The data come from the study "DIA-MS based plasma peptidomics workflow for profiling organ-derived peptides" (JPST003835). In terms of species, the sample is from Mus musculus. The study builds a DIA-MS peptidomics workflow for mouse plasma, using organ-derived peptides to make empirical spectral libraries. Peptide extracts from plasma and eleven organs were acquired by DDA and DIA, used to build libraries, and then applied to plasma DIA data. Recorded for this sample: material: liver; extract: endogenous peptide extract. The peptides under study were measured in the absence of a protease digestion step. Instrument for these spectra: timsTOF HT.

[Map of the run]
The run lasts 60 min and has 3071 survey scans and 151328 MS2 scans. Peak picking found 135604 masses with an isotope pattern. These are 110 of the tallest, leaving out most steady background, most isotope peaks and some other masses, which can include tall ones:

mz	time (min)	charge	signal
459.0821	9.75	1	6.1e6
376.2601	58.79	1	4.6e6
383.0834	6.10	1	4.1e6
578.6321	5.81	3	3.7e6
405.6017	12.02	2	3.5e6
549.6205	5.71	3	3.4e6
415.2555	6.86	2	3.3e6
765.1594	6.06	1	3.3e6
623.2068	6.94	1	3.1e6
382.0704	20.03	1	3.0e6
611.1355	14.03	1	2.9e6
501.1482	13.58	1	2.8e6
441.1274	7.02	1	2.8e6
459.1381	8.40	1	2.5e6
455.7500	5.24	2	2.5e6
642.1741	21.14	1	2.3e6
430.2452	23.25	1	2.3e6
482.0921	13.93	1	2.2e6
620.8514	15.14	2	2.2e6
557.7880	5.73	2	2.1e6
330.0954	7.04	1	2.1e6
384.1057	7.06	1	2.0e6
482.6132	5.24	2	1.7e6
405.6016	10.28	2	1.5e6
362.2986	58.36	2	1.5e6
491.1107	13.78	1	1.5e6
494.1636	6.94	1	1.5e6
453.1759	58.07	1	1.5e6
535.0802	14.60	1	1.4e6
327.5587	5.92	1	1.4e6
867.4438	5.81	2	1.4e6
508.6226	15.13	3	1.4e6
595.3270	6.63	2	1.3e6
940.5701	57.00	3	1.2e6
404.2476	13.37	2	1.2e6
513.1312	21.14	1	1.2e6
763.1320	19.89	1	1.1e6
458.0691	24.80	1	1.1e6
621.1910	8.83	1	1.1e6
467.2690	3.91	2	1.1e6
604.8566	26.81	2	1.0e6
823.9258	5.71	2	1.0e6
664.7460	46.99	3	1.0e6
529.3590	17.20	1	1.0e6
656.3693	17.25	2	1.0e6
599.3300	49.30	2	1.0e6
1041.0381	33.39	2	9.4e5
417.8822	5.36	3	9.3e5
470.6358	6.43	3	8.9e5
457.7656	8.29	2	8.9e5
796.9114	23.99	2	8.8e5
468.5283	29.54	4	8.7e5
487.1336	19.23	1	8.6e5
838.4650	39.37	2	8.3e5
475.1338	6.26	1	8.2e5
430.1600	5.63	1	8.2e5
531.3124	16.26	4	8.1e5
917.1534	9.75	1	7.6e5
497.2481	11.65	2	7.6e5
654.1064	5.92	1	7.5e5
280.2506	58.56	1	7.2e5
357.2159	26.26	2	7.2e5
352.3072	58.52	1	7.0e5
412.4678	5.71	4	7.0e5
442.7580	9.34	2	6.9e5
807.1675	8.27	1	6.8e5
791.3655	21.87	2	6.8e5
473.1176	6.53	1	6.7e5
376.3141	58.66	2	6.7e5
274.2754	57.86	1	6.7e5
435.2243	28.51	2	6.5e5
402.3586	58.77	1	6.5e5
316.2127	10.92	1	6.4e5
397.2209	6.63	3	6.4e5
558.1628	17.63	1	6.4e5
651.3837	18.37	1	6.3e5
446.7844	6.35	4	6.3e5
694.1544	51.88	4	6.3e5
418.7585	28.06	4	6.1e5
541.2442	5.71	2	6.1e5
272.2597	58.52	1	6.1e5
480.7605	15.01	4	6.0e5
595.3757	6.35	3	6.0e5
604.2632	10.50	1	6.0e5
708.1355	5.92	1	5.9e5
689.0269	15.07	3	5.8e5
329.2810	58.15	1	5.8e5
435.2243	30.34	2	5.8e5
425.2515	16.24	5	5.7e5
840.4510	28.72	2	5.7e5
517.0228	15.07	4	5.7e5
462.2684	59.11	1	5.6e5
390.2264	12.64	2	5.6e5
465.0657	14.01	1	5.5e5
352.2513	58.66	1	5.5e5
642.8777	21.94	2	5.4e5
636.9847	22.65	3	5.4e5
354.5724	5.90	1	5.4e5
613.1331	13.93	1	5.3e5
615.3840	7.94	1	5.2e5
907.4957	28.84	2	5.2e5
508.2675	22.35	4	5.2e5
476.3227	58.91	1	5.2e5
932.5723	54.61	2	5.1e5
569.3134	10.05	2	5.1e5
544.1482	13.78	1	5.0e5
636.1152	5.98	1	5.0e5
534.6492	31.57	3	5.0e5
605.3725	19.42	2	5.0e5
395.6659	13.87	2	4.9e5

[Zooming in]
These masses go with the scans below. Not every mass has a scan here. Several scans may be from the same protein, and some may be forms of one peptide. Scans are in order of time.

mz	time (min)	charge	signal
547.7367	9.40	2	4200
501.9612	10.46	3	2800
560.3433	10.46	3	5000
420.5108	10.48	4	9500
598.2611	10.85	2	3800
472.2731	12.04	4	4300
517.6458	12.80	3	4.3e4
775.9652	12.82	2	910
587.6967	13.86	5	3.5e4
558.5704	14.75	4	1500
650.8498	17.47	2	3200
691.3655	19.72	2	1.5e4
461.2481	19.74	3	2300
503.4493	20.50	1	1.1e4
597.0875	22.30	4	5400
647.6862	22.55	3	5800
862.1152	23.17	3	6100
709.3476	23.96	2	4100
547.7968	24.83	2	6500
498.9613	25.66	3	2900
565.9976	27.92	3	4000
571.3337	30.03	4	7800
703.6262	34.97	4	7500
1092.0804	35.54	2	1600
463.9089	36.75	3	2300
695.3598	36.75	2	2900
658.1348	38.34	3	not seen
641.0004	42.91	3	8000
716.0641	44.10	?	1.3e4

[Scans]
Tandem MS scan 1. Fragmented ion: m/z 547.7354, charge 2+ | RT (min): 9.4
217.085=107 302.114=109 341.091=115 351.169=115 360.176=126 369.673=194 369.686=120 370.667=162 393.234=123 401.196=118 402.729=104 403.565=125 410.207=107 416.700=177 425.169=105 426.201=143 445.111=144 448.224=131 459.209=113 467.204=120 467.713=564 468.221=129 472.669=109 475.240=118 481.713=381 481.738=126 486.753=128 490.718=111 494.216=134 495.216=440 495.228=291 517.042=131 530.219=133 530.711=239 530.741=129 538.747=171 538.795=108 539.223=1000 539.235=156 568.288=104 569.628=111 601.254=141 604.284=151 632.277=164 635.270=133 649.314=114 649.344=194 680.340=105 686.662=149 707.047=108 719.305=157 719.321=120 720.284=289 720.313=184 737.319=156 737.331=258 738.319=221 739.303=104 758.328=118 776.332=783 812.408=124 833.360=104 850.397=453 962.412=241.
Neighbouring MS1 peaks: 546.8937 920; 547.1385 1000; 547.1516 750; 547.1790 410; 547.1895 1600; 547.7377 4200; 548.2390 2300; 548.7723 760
Matches: {"DELHHSGWN": 0.99}
Protein: Selenium-binding protein 2 (Selenbp2, Q63836) (or a close relative)
Matched peaks: 737.319 [y6] | 850.397 [y7] | 495.216 [b4] | 632.277 [b5] | 719.305 [b6] | 776.332 [b7] | 962.412 [b8] | 481.713 [b8++] | 302.114 [y2-NH3] | 720.284 [y6-NH3] | 833.360 [y7-NH3] | 416.700 [y7-H2O++] | 758.328 [b7-H2O] | 217.085 [a2] | 604.284 [a5] | 539.223 [precursor-NH3++] | 475.240 [internal LHHS]

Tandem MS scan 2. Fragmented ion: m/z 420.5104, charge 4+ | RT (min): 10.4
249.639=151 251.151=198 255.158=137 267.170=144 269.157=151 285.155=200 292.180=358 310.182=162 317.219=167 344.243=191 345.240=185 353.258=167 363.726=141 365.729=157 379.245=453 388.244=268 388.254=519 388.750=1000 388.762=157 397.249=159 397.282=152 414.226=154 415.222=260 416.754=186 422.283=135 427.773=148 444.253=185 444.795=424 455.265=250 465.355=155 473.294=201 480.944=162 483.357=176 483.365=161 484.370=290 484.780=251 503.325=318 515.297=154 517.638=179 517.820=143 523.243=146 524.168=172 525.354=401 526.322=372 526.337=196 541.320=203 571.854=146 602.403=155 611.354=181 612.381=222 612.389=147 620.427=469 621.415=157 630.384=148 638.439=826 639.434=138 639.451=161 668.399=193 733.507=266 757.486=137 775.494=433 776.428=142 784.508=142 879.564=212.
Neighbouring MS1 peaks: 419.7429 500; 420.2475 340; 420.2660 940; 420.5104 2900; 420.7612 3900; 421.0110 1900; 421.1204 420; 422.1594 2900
Matches: {"KSKNGIYLHLKKLH": 0.99}
Protein: Cytochrome P450 4A10 (Cyp4a10, O88833)
Matched peaks: 269.157 [y2] | 397.249 [y3] | 525.354 [y4] | 638.439 [y5] | 775.494 [y6] | 388.254 [y6++] | 444.795 [y7++] | 526.322 [y8++] | 668.399 [y11++] | 517.638 [y13+++] | 515.297 [b5] | 251.151 [y2-H2O] | 379.245 [y3-H2O] | 621.415 [y5-NH3] | 517.820 [y8-NH3++] | 249.639 [b5-NH3++] | 611.354 [b6-NH3] | 444.253 [b8-NH3++] | 285.155 [internal NGI] | 483.365 [internal LKKL]

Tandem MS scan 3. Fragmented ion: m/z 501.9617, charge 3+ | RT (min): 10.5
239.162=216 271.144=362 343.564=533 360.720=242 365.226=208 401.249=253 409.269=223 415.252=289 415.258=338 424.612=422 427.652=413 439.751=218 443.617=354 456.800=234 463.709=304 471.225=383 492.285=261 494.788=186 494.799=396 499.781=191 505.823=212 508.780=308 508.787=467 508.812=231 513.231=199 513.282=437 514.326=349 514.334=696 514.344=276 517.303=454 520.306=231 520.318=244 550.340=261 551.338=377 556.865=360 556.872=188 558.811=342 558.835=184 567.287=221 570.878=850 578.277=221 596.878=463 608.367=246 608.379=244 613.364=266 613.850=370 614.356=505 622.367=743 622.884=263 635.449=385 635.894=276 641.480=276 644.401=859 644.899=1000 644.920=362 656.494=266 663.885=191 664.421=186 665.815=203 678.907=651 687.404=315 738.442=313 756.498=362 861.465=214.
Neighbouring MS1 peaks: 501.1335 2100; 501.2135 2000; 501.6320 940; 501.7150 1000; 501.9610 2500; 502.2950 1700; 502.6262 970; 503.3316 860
Matches: {"SEPRAPKLHKVIE": 0.99}
Protein: Selenium-binding protein 2 (Selenbp2, Q63836) (or a close relative)
Matched peaks: 738.442 [y6] | 644.401 [y11++] | 271.144 [b5++] | 508.787 [b9++] | 622.367 [b11++] | 678.907 [b12++] | 360.720 [y6-H2O++] | 508.812 [y9-H2O++] | 635.894 [y11-NH3++] | 499.781 [b9-H2O++] | 613.364 [b11-H2O++] | 613.850 [b11-NH3++] | 614.356 [b11-NH3++ iso1] | 644.899 [y11++ iso1]

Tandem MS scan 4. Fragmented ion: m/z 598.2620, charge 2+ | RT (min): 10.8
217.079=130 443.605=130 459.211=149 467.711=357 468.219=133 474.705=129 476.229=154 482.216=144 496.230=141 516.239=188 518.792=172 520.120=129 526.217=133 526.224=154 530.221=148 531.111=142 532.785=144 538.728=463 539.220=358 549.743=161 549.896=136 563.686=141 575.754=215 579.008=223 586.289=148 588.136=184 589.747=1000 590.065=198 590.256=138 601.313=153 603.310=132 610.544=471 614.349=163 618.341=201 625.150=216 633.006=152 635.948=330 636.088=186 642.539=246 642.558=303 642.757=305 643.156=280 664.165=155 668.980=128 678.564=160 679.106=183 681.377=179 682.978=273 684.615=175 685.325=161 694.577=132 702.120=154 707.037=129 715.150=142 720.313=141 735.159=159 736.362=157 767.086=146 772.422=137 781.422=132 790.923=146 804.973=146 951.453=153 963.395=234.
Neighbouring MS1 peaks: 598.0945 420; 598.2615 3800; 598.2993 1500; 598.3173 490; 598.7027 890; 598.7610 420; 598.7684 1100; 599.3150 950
Matches: {"DELHHSGWNT": 0.60}
Protein: Selenium-binding protein 2 (Selenbp2, Q63836) (or a close relative), if the peptide is right
Matched peaks: 951.453 [y8] | 476.229 [y8++] | 538.728 [b9++] | 467.711 [y8-NH3++] | 530.221 [b9-NH3++] | 217.079 [a2] | 589.747 [precursor-NH3++]

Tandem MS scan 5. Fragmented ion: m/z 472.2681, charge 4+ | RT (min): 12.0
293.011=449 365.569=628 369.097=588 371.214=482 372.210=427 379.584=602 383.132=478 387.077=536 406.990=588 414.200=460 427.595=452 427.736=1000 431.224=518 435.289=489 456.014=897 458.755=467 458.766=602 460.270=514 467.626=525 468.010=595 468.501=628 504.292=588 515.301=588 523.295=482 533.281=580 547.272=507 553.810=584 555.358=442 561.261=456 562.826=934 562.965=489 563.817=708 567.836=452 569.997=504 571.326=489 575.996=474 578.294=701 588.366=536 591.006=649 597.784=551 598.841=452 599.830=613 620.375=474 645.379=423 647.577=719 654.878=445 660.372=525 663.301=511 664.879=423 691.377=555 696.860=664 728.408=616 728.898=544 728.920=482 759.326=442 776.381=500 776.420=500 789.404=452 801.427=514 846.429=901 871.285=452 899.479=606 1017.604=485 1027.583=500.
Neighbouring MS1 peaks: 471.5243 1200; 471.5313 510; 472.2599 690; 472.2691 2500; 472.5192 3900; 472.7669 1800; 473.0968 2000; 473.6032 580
Matches: {"KSSQFLAPKAMKKMYK": 0.90}
Protein: START domain-containing protein 10 (Stard10, Q9JMD3)
Matched peaks: 899.479 [y7] | 1027.583 [y8] | 562.826 [y9++] | 654.878 [y11++] | 728.408 [y12++] | 431.224 [b4] | 578.294 [b5] | 691.377 [b6] | 414.200 [b4-NH3] | 561.261 [b5-NH3] | 468.010 [precursor-NH3++++]

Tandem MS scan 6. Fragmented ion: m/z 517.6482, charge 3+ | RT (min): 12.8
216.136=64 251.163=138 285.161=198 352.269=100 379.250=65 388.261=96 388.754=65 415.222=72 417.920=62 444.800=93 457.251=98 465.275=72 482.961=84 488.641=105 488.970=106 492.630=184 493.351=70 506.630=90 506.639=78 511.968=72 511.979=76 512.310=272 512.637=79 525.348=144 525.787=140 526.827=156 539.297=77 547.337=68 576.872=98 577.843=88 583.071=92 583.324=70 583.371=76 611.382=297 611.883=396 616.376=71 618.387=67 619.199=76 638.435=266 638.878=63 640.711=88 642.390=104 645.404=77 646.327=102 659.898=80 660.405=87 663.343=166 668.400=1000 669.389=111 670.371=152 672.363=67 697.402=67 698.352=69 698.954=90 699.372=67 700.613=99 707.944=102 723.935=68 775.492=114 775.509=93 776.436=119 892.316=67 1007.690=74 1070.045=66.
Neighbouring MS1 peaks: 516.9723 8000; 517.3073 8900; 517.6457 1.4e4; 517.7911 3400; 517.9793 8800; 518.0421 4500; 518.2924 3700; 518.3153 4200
Relative to scan 2, this peptide measures about 128.09 Da lighter. Recurring here: that scan's y4, y5, y6, y7++ and y11++.
Matches: {"SKNGIYLHLKKLH": 0.99}
Protein: Cytochrome P450 4A10 (Cyp4a10, O88833)
Matched peaks: 525.348 [y4] | 638.435 [y5] | 775.492 [y6] | 444.800 [y7++] | 611.382 [y10++] | 668.400 [y11++] | 216.136 [b2] | 663.343 [b6] | 776.436 [b7] | 457.251 [b8++] | 577.843 [b10++] | 379.250 [y3-H2O] | 659.898 [y11-NH3++] | 723.935 [y12-NH3++] | 646.327 [b6-NH3] | 511.968 [precursor-NH3+++] | 611.883 [y10++ iso1] | 660.405 [y11-NH3++ iso1]

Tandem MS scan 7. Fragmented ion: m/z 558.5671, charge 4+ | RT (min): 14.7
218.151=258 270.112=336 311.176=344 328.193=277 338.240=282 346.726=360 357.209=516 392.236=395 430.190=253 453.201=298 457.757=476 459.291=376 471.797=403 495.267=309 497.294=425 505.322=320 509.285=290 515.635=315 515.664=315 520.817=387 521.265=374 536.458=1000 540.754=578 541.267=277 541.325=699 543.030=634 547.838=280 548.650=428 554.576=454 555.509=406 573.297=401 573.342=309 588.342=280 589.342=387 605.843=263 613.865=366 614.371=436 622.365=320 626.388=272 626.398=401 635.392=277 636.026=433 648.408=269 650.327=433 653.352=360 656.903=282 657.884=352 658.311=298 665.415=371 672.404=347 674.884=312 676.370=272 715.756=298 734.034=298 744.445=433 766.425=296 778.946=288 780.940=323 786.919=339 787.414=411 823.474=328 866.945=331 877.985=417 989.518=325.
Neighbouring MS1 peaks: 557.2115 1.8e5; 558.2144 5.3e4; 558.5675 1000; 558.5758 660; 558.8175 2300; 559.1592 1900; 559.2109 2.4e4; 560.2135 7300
Matches: {"SEPRAPKLHKVIEASEIQAK": 0.90}
Protein: Selenium-binding protein 2 (Selenbp2, Q63836) (or a close relative)
Matched peaks: 218.151 [y2] | 459.291 [y4] | 588.342 [y5] | 672.404 [y18+++] | 541.267 [b5] | 766.425 [b7] | 622.365 [b11++] | 778.946 [b14++] | 548.650 [b15+++] | 453.201 [b4-NH3] | 613.865 [b11-NH3++] | 877.985 [b16-H2O++] | 614.371 [b11-NH3++ iso1]

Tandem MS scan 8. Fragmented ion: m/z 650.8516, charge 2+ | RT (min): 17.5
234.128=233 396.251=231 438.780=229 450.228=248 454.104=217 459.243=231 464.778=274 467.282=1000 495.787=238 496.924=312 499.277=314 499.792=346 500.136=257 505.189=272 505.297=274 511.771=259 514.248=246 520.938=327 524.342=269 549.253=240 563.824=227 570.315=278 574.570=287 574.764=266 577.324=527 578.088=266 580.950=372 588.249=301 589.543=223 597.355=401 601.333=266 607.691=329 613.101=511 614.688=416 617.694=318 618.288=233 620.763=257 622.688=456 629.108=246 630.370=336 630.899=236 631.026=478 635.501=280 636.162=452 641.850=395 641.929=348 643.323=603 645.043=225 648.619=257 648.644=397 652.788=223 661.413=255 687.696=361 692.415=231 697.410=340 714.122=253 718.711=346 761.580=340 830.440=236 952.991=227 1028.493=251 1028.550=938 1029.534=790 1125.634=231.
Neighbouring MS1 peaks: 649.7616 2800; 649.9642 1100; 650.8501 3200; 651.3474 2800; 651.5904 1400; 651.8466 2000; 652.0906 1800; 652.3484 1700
Matches: {"GSKPTVILHGYE": 0.99}
Protein: Cytochrome P450 2C29 (Cyp2c29, Q64458)
Matched peaks: 618.288 [y5] | 830.440 [y7] | 1028.550 [y9] | 570.315 [b6] | 467.282 [b9++] | 495.787 [b10++] | 577.324 [b11++] | 641.850 [precursor-H2O++]

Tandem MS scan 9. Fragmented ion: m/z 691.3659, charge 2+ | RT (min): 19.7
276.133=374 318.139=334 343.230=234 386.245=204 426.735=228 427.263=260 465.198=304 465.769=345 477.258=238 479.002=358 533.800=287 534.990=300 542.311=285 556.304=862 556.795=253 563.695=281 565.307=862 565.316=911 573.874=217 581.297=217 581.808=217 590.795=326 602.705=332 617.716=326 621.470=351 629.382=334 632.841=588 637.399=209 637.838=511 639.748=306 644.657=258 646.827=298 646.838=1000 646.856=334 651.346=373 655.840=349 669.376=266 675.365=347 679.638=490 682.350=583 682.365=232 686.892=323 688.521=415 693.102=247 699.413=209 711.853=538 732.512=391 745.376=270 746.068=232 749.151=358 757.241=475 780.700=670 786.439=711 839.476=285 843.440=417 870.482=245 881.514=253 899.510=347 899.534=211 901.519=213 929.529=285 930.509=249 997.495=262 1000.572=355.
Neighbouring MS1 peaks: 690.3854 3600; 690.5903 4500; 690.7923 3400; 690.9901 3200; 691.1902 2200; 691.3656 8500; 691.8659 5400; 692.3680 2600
Matches: {"KEKLEASITEYA": 0.99}
Protein: Thioredoxin (Txn, P10639)
Matched peaks: 386.245 [b3] | 699.413 [b6] | 786.439 [b7] | 899.510 [b8] | 1000.572 [b9] | 565.307 [b10++] | 646.838 [b11++] | 465.198 [y4-H2O] | 881.514 [b8-H2O] | 556.304 [b10-H2O++] | 556.795 [b10-NH3++] | 637.838 [b11-H2O++] | 682.365 [precursor-H2O++]

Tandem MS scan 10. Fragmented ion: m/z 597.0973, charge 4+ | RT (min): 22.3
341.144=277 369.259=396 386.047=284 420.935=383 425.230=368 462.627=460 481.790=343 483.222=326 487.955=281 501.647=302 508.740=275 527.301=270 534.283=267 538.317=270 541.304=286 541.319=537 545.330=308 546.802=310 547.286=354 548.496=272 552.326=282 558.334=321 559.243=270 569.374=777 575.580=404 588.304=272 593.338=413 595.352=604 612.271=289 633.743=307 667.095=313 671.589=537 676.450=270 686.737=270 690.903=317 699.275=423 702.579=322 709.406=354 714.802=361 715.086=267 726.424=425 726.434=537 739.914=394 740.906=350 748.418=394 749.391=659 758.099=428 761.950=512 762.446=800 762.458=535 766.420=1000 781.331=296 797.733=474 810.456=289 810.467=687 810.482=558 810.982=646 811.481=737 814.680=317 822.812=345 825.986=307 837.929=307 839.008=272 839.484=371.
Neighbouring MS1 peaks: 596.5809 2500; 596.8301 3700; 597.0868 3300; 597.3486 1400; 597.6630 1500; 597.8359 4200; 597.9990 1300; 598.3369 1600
Matches: {"RVIPENGPAAQDPHKVKRLLF": 0.90}
Protein: 2-oxoglutarate dehydrogenase complex component E1 (Ogdh, Q60597)
Matched peaks: 676.450 [y5] | 569.374 [y9++] | 690.903 [y11++] | 726.424 [y12++] | 761.950 [y13++] | 810.467 [y14++] | 369.259 [b3] | 595.352 [b5] | 709.406 [b6] | 766.420 [b7] | 748.418 [b7-H2O] | 749.391 [b7-NH3] | 341.144 [internal PEN] | 762.446 [y13++ iso1] | 762.458 [y13++ iso1]

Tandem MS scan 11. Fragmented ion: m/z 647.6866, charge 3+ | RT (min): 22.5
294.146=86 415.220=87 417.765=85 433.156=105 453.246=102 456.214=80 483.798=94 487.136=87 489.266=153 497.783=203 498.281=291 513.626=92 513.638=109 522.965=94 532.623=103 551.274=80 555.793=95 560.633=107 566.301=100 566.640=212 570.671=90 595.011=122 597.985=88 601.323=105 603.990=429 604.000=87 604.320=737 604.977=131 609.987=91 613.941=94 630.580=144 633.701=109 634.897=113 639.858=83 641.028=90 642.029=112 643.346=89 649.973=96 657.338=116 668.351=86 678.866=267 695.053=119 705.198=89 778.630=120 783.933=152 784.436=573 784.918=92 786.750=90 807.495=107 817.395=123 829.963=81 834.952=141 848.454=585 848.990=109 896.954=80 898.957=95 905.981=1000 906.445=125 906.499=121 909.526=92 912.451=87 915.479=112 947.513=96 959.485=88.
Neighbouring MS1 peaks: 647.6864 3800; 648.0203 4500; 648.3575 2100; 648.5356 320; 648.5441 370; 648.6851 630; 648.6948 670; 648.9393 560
Matches: {"KKKYPYWPHQPIENL": 0.90}
Protein: ATP synthase peripheral stalk subunit d, mitochondrial (Atp5pd, Q9DCX2)
Matched peaks: 497.783 [b7++] | 678.866 [b10++] | 783.933 [b12++] | 848.454 [b13++] | 489.266 [b7-NH3++] | 896.954 [b14-NH3++]

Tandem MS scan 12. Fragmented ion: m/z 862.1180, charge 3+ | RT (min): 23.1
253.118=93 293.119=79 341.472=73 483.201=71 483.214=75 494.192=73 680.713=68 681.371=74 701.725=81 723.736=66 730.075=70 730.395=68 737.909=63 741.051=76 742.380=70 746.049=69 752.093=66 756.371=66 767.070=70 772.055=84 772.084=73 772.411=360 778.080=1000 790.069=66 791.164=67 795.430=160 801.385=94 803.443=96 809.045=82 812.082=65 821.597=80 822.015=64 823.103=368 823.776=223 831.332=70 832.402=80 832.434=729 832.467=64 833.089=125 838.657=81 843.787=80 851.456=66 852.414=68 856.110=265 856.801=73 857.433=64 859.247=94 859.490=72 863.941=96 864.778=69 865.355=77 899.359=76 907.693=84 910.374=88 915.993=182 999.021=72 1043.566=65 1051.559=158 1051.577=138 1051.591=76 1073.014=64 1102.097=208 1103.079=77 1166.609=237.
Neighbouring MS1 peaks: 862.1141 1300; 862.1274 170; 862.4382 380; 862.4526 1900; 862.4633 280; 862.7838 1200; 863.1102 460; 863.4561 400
Matches: {"KGQKVGEFSGANKEKLEASITEYA": 0.60}
Protein: Thioredoxin (Txn, P10639), if the peptide is right
Matched peaks: 253.118 [y2] | 483.214 [y4] | 851.456 [b16++] | 915.993 [b17++] | 1051.559 [b20++] | 1102.097 [b21++] | 1166.609 [b22++] | 856.110 [precursor-H2O+++]

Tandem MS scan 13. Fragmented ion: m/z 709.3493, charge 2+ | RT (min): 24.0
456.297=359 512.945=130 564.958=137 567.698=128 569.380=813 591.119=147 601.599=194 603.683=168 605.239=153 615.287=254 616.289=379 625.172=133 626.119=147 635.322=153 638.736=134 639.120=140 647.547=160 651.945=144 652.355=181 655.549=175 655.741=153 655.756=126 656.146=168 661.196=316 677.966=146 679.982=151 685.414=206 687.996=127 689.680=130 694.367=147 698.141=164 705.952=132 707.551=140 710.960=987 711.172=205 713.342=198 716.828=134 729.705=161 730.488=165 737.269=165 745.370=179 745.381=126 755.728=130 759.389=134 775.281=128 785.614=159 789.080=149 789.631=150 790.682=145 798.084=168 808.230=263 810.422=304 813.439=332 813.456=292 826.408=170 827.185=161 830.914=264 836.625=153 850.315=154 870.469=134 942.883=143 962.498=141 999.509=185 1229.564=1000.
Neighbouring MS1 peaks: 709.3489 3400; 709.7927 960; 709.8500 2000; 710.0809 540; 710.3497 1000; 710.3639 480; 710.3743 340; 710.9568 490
Matches: {"RSLVIDEGEDDLG": 0.99}
Protein: Copper chaperone for superoxide dismutase (Ccs, Q9WU84)
Matched peaks: 605.239 [y6] | 456.297 [b4] | 569.380 [b5] | 813.439 [b7] | 870.469 [b8] | 999.509 [b9] | 1229.564 [b11] | 615.287 [b11++]

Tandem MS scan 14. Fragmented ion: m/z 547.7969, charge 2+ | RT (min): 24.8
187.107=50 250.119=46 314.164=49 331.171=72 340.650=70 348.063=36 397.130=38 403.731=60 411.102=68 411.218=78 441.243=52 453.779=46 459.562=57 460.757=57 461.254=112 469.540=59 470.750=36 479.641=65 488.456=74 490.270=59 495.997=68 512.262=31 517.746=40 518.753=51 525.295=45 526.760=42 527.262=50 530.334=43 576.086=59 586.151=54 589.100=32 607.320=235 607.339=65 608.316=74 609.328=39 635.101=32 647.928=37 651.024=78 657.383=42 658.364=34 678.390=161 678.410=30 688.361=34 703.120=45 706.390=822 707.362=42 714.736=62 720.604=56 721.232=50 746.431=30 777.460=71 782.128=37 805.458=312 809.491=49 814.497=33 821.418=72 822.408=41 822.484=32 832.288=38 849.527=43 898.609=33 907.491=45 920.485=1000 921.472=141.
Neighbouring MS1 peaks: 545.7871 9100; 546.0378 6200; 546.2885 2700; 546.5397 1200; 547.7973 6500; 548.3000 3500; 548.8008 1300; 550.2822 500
Matches: {"SSRIYVVDVG": 0.99}
Protein: Selenium-binding protein 2 (Selenbp2, Q63836) (or a close relative)
Matched peaks: 460.757 [y8++] | 331.171 [b3] | 607.320 [b5] | 706.390 [b6] | 805.458 [b7] | 920.485 [b8] | 678.390 [a6] | 777.460 [a7]

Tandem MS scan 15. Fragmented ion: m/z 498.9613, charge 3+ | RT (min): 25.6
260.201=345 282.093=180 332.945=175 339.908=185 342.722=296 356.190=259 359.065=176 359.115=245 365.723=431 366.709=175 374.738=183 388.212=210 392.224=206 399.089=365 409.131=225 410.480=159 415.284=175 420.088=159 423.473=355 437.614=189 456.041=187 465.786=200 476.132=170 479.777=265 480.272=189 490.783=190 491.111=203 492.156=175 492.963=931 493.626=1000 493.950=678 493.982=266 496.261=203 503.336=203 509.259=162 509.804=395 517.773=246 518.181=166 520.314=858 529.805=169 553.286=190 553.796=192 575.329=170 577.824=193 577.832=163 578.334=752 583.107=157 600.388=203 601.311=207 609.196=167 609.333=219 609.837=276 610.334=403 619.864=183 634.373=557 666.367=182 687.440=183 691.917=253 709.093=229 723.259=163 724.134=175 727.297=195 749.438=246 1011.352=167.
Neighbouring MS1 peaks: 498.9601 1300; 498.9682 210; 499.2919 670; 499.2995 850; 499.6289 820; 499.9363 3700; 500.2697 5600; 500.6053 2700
Matches: {"QVIHRLPMPYLK": 0.85}
Protein: Selenium-binding protein 2 (Selenbp2, Q63836) (or a close relative)
Matched peaks: 260.201 [y2] | 520.314 [y4] | 577.832 [y9++] | 634.373 [b5] | 365.723 [b6-NH3++] | 479.777 [b8-NH3++] | 609.333 [b10-H2O++] | 609.837 [b10-NH3++] | 666.367 [b11-NH3++] | 492.963 [precursor-H2O+++] | 610.334 [b10-NH3++ iso1]

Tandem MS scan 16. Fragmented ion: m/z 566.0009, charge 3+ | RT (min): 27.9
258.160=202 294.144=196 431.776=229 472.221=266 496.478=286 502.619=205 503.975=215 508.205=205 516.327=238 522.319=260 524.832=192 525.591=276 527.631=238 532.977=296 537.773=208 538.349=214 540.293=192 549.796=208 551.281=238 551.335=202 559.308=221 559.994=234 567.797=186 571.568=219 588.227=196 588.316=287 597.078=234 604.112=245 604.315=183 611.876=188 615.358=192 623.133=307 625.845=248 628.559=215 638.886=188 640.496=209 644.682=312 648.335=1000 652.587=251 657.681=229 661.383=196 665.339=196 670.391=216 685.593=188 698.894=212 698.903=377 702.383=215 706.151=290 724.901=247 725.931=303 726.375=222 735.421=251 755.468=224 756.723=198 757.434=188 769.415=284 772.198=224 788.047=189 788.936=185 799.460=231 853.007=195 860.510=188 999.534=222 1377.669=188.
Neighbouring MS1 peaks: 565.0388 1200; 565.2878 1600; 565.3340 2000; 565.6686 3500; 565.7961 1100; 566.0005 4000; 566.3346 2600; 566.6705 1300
Matches: {"VSLGKLVLTHPEKFQ": 0.99}
Protein: Protein disulfide-isomerase A4 (Pdia4, P08003)
Matched peaks: 294.144 [y2] | 551.281 [y4] | 648.335 [y5] | 999.534 [y8] | 549.796 [y9++] | 670.391 [y11++] | 698.903 [y12++] | 532.977 [y14+++] | 524.832 [b10++] | 661.383 [y11-H2O++] | 559.994 [precursor-H2O+++]

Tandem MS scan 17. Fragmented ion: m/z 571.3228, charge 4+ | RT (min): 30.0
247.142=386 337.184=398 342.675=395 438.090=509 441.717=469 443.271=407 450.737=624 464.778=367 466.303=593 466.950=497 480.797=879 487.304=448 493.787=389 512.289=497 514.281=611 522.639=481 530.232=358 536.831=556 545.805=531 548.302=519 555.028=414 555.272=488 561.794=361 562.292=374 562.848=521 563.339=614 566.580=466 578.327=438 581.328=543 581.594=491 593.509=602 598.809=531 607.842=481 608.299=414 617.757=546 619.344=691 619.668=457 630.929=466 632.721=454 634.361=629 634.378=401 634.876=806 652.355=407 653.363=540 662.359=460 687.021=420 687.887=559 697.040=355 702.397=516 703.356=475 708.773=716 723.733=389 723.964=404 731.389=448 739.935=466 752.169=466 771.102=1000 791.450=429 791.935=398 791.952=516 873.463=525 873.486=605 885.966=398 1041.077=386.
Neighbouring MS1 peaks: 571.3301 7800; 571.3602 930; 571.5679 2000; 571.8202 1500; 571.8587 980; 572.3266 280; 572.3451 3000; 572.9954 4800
Matches: {"PKSPQYSQVIHRLPMPYLK": 0.60}
Protein: Selenium-binding protein 2 (Selenbp2, Q63836) (or a close relative), if the peptide is right
Matched peaks: 634.378 [y10++] | 791.450 [y13++] | 512.289 [b13+++] | 731.389 [y6-NH3] | 342.675 [b6-NH3++] | 873.463 [b15-NH3++] | 791.952 [y13++ iso1]

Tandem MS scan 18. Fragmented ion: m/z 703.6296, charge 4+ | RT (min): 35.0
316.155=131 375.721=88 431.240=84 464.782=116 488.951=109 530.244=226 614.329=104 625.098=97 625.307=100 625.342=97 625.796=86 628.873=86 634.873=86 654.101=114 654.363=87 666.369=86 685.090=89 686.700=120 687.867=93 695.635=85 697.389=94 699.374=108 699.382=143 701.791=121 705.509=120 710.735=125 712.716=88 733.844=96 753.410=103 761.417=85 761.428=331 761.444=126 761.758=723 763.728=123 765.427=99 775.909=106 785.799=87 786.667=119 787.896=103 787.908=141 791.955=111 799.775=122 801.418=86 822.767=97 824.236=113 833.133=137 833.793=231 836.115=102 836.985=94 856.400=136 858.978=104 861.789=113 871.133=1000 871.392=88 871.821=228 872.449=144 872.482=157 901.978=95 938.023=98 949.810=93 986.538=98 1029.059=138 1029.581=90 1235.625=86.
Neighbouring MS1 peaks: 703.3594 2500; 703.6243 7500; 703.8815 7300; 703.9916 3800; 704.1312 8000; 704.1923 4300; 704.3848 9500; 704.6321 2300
Matches: {"TVDVDPKSPQYSQVIHRLPMPYLK": 0.60}
Protein: Selenium-binding protein 2 (Selenbp2, Q63836) (or a close relative), if the peptide is right
Matched peaks: 1029.059 [y17++] | 761.417 [y19+++] | 799.775 [y20+++] | 871.133 [y22+++] | 316.155 [b3] | 530.244 [b5] | 699.374 [precursor-NH3++++]

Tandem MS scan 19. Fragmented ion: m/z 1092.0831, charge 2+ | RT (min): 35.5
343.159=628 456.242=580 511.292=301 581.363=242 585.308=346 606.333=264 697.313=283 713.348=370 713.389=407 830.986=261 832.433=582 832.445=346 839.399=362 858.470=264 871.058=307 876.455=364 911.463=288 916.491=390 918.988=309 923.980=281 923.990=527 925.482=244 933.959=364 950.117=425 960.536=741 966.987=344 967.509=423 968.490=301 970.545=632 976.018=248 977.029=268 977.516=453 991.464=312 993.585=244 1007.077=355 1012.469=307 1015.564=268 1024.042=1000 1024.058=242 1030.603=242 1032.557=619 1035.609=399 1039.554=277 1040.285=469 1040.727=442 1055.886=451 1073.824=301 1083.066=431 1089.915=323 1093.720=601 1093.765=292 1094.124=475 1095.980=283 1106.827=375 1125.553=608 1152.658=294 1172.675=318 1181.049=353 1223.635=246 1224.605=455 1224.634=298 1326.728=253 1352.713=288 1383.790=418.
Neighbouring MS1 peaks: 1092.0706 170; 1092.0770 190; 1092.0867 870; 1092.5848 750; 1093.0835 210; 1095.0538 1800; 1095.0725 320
Matches: {"DVQLQESGPGLVKPSQSLSLT": 0.99}
Protein: Ig heavy chain V region MOPC 315 (P01822) (or a close relative)
Matched peaks: 832.445 [y8] | 960.536 [y9] | 1172.675 [y11] | 1383.790 [y14] | 343.159 [b3] | 456.242 [b4] | 713.348 [b6] | 1223.635 [b12] | 832.433 [b16++] | 976.018 [b19++] | 1032.557 [b20++] | 839.399 [b8-H2O] | 923.980 [b18-NH3++] | 966.987 [b19-H2O++] | 967.509 [b19-NH3++] | 1024.042 [b20-NH3++] | 1083.066 [precursor-H2O++] | 1224.634 [b12 iso1]

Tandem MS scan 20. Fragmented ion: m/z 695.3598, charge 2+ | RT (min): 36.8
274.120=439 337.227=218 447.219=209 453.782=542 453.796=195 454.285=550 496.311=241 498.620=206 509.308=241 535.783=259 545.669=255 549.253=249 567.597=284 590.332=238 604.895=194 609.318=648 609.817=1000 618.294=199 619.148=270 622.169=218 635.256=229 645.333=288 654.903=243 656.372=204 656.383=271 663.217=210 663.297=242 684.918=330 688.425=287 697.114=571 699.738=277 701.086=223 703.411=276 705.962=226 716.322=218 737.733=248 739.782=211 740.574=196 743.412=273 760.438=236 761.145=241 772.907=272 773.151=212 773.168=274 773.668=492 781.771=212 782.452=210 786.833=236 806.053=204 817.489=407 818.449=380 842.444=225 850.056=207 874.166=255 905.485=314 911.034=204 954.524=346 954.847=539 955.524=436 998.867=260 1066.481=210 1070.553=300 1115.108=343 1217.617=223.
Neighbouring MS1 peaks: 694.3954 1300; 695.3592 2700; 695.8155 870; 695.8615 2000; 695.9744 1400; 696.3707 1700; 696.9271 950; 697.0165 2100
Matches: {"TAFDLDAFKKFS": 0.99}
Protein: 2-oxoglutarate dehydrogenase complex component E1 (Ogdh, Q60597)
Matched peaks: 509.308 [y4] | 656.372 [y5] | 842.444 [y7] | 955.524 [y8] | 1070.553 [y9] | 535.783 [y9++] | 1217.617 [y10] | 609.318 [y10++] | 663.297 [b6] | 716.322 [b7-H2O]

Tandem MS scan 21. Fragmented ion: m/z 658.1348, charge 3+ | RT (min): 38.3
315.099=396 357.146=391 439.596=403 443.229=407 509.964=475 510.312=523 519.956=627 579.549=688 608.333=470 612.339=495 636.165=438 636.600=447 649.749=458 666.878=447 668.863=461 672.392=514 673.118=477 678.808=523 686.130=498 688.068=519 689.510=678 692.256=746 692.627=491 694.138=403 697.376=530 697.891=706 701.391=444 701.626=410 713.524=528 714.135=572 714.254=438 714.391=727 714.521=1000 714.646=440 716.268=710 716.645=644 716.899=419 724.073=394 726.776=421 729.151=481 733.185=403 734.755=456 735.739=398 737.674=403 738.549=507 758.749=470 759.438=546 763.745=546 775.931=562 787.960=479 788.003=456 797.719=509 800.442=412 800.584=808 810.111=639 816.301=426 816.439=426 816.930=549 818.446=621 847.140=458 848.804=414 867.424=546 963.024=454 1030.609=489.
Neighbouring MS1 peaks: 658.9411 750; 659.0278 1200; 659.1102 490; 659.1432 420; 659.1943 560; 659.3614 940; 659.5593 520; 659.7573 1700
Matches: {"HVRLRVIKKKKIVVKK": 0.55}
Protein: Probable carboxypeptidase X1 (Cpxm1, Q9Z100), if the peptide is right
Matched peaks: 714.521 [y6]

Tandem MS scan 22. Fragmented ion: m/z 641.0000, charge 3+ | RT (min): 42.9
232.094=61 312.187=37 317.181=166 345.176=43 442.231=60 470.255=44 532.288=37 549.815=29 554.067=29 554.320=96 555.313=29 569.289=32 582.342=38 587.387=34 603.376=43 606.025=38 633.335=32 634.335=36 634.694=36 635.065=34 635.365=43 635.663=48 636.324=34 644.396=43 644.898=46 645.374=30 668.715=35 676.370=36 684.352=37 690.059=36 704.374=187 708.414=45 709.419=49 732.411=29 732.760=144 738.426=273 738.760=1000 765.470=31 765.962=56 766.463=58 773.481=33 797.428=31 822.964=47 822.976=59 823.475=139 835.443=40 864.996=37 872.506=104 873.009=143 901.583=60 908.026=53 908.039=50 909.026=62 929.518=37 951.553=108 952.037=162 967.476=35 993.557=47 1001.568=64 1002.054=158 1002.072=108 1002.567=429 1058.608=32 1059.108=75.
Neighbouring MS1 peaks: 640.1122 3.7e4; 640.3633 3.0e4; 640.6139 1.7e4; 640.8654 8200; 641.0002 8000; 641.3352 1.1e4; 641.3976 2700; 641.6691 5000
Matches: {"RFLDTAFDLDAFKKFS": 0.60}
Protein: 2-oxoglutarate dehydrogenase complex component E1 (Ogdh, Q60597), if the peptide is right
Matched peaks: 532.288 [b4] | 633.335 [b5] | 704.374 [b6] | 636.324 [y11-NH3++]

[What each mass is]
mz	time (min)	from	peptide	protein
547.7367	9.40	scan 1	DELHHSGWN	Selenbp2 (or a close relative)
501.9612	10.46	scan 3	SEPRAPKLHKVIE	Selenbp2 (or a close relative)
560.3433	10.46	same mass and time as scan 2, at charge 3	KSKNGIYLHLKKLH	Cyp4a10
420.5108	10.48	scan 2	KSKNGIYLHLKKLH	Cyp4a10
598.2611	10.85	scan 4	DELHHSGWNT (uncertain)	Selenbp2 (or a close relative), if the peptide is right
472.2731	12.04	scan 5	KSSQFLAPKAMKKMYK	Stard10
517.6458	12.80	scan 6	SKNGIYLHLKKLH	Cyp4a10
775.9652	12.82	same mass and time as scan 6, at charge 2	SKNGIYLHLKKLH	Cyp4a10
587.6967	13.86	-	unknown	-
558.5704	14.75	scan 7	SEPRAPKLHKVIEASEIQAK	Selenbp2 (or a close relative)
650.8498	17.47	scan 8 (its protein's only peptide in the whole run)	GSKPTVILHGYE	Cyp2c29 (rests on one peptide)
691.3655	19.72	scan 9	KEKLEASITEYA	Txn
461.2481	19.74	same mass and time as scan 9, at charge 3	KEKLEASITEYA	Txn
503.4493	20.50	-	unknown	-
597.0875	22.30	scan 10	RVIPENGPAAQDPHKVKRLLF	Ogdh
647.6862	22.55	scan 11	KKKYPYWPHQPIENL	Atp5pd
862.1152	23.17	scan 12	KGQKVGEFSGANKEKLEASITEYA (uncertain)	Txn, if the peptide is right
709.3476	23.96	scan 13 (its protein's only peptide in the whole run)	RSLVIDEGEDDLG	Ccs (rests on one peptide)
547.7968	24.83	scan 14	SSRIYVVDVG	Selenbp2 (or a close relative)
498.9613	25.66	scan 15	QVIHRLPMPYLK	Selenbp2 (or a close relative)
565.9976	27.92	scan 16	VSLGKLVLTHPEKFQ	Pdia4
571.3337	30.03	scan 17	PKSPQYSQVIHRLPMPYLK (uncertain)	Selenbp2 (or a close relative), if the peptide is right
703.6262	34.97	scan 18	TVDVDPKSPQYSQVIHRLPMPYLK (uncertain)	Selenbp2 (or a close relative), if the peptide is right
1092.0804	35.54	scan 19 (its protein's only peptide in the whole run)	DVQLQESGPGLVKPSQSLSLT	Ig heavy chain V region MOPC 315 (P01822) (or a close relative) (rests on one peptide)
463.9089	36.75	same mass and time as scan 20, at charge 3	TAFDLDAFKKFS	Ogdh
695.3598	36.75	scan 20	TAFDLDAFKKFS	Ogdh
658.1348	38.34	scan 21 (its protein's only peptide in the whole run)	HVRLRVIKKKKIVVKK (uncertain)	Cpxm1, if the peptide is right (rests on one peptide)
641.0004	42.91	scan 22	RFLDTAFDLDAFKKFS (uncertain)	Ogdh, if the peptide is right
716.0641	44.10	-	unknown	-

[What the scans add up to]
- Scans 1, 3, 7, 14 and 15: 5 peptides of Selenium-binding protein 2 (Selenbp2, Q63836). These scans cover residues 58-78 and 101-130 of its 472 residues. Each could also come from a close relative. Scans 4, 17 and 18 may belong here too.
- Scans 2 and 6: 2 peptides of Cytochrome P450 4A10 (Cyp4a10, O88833). These scans cover residues 496-509 of its 509 residues.
- Scans 10 and 20: 2 peptides of 2-oxoglutarate dehydrogenase complex component E1 (Ogdh, Q60597). These scans cover residues 883-903 and 1012-1023 of its 1023 residues. Scan 22 may belong here too.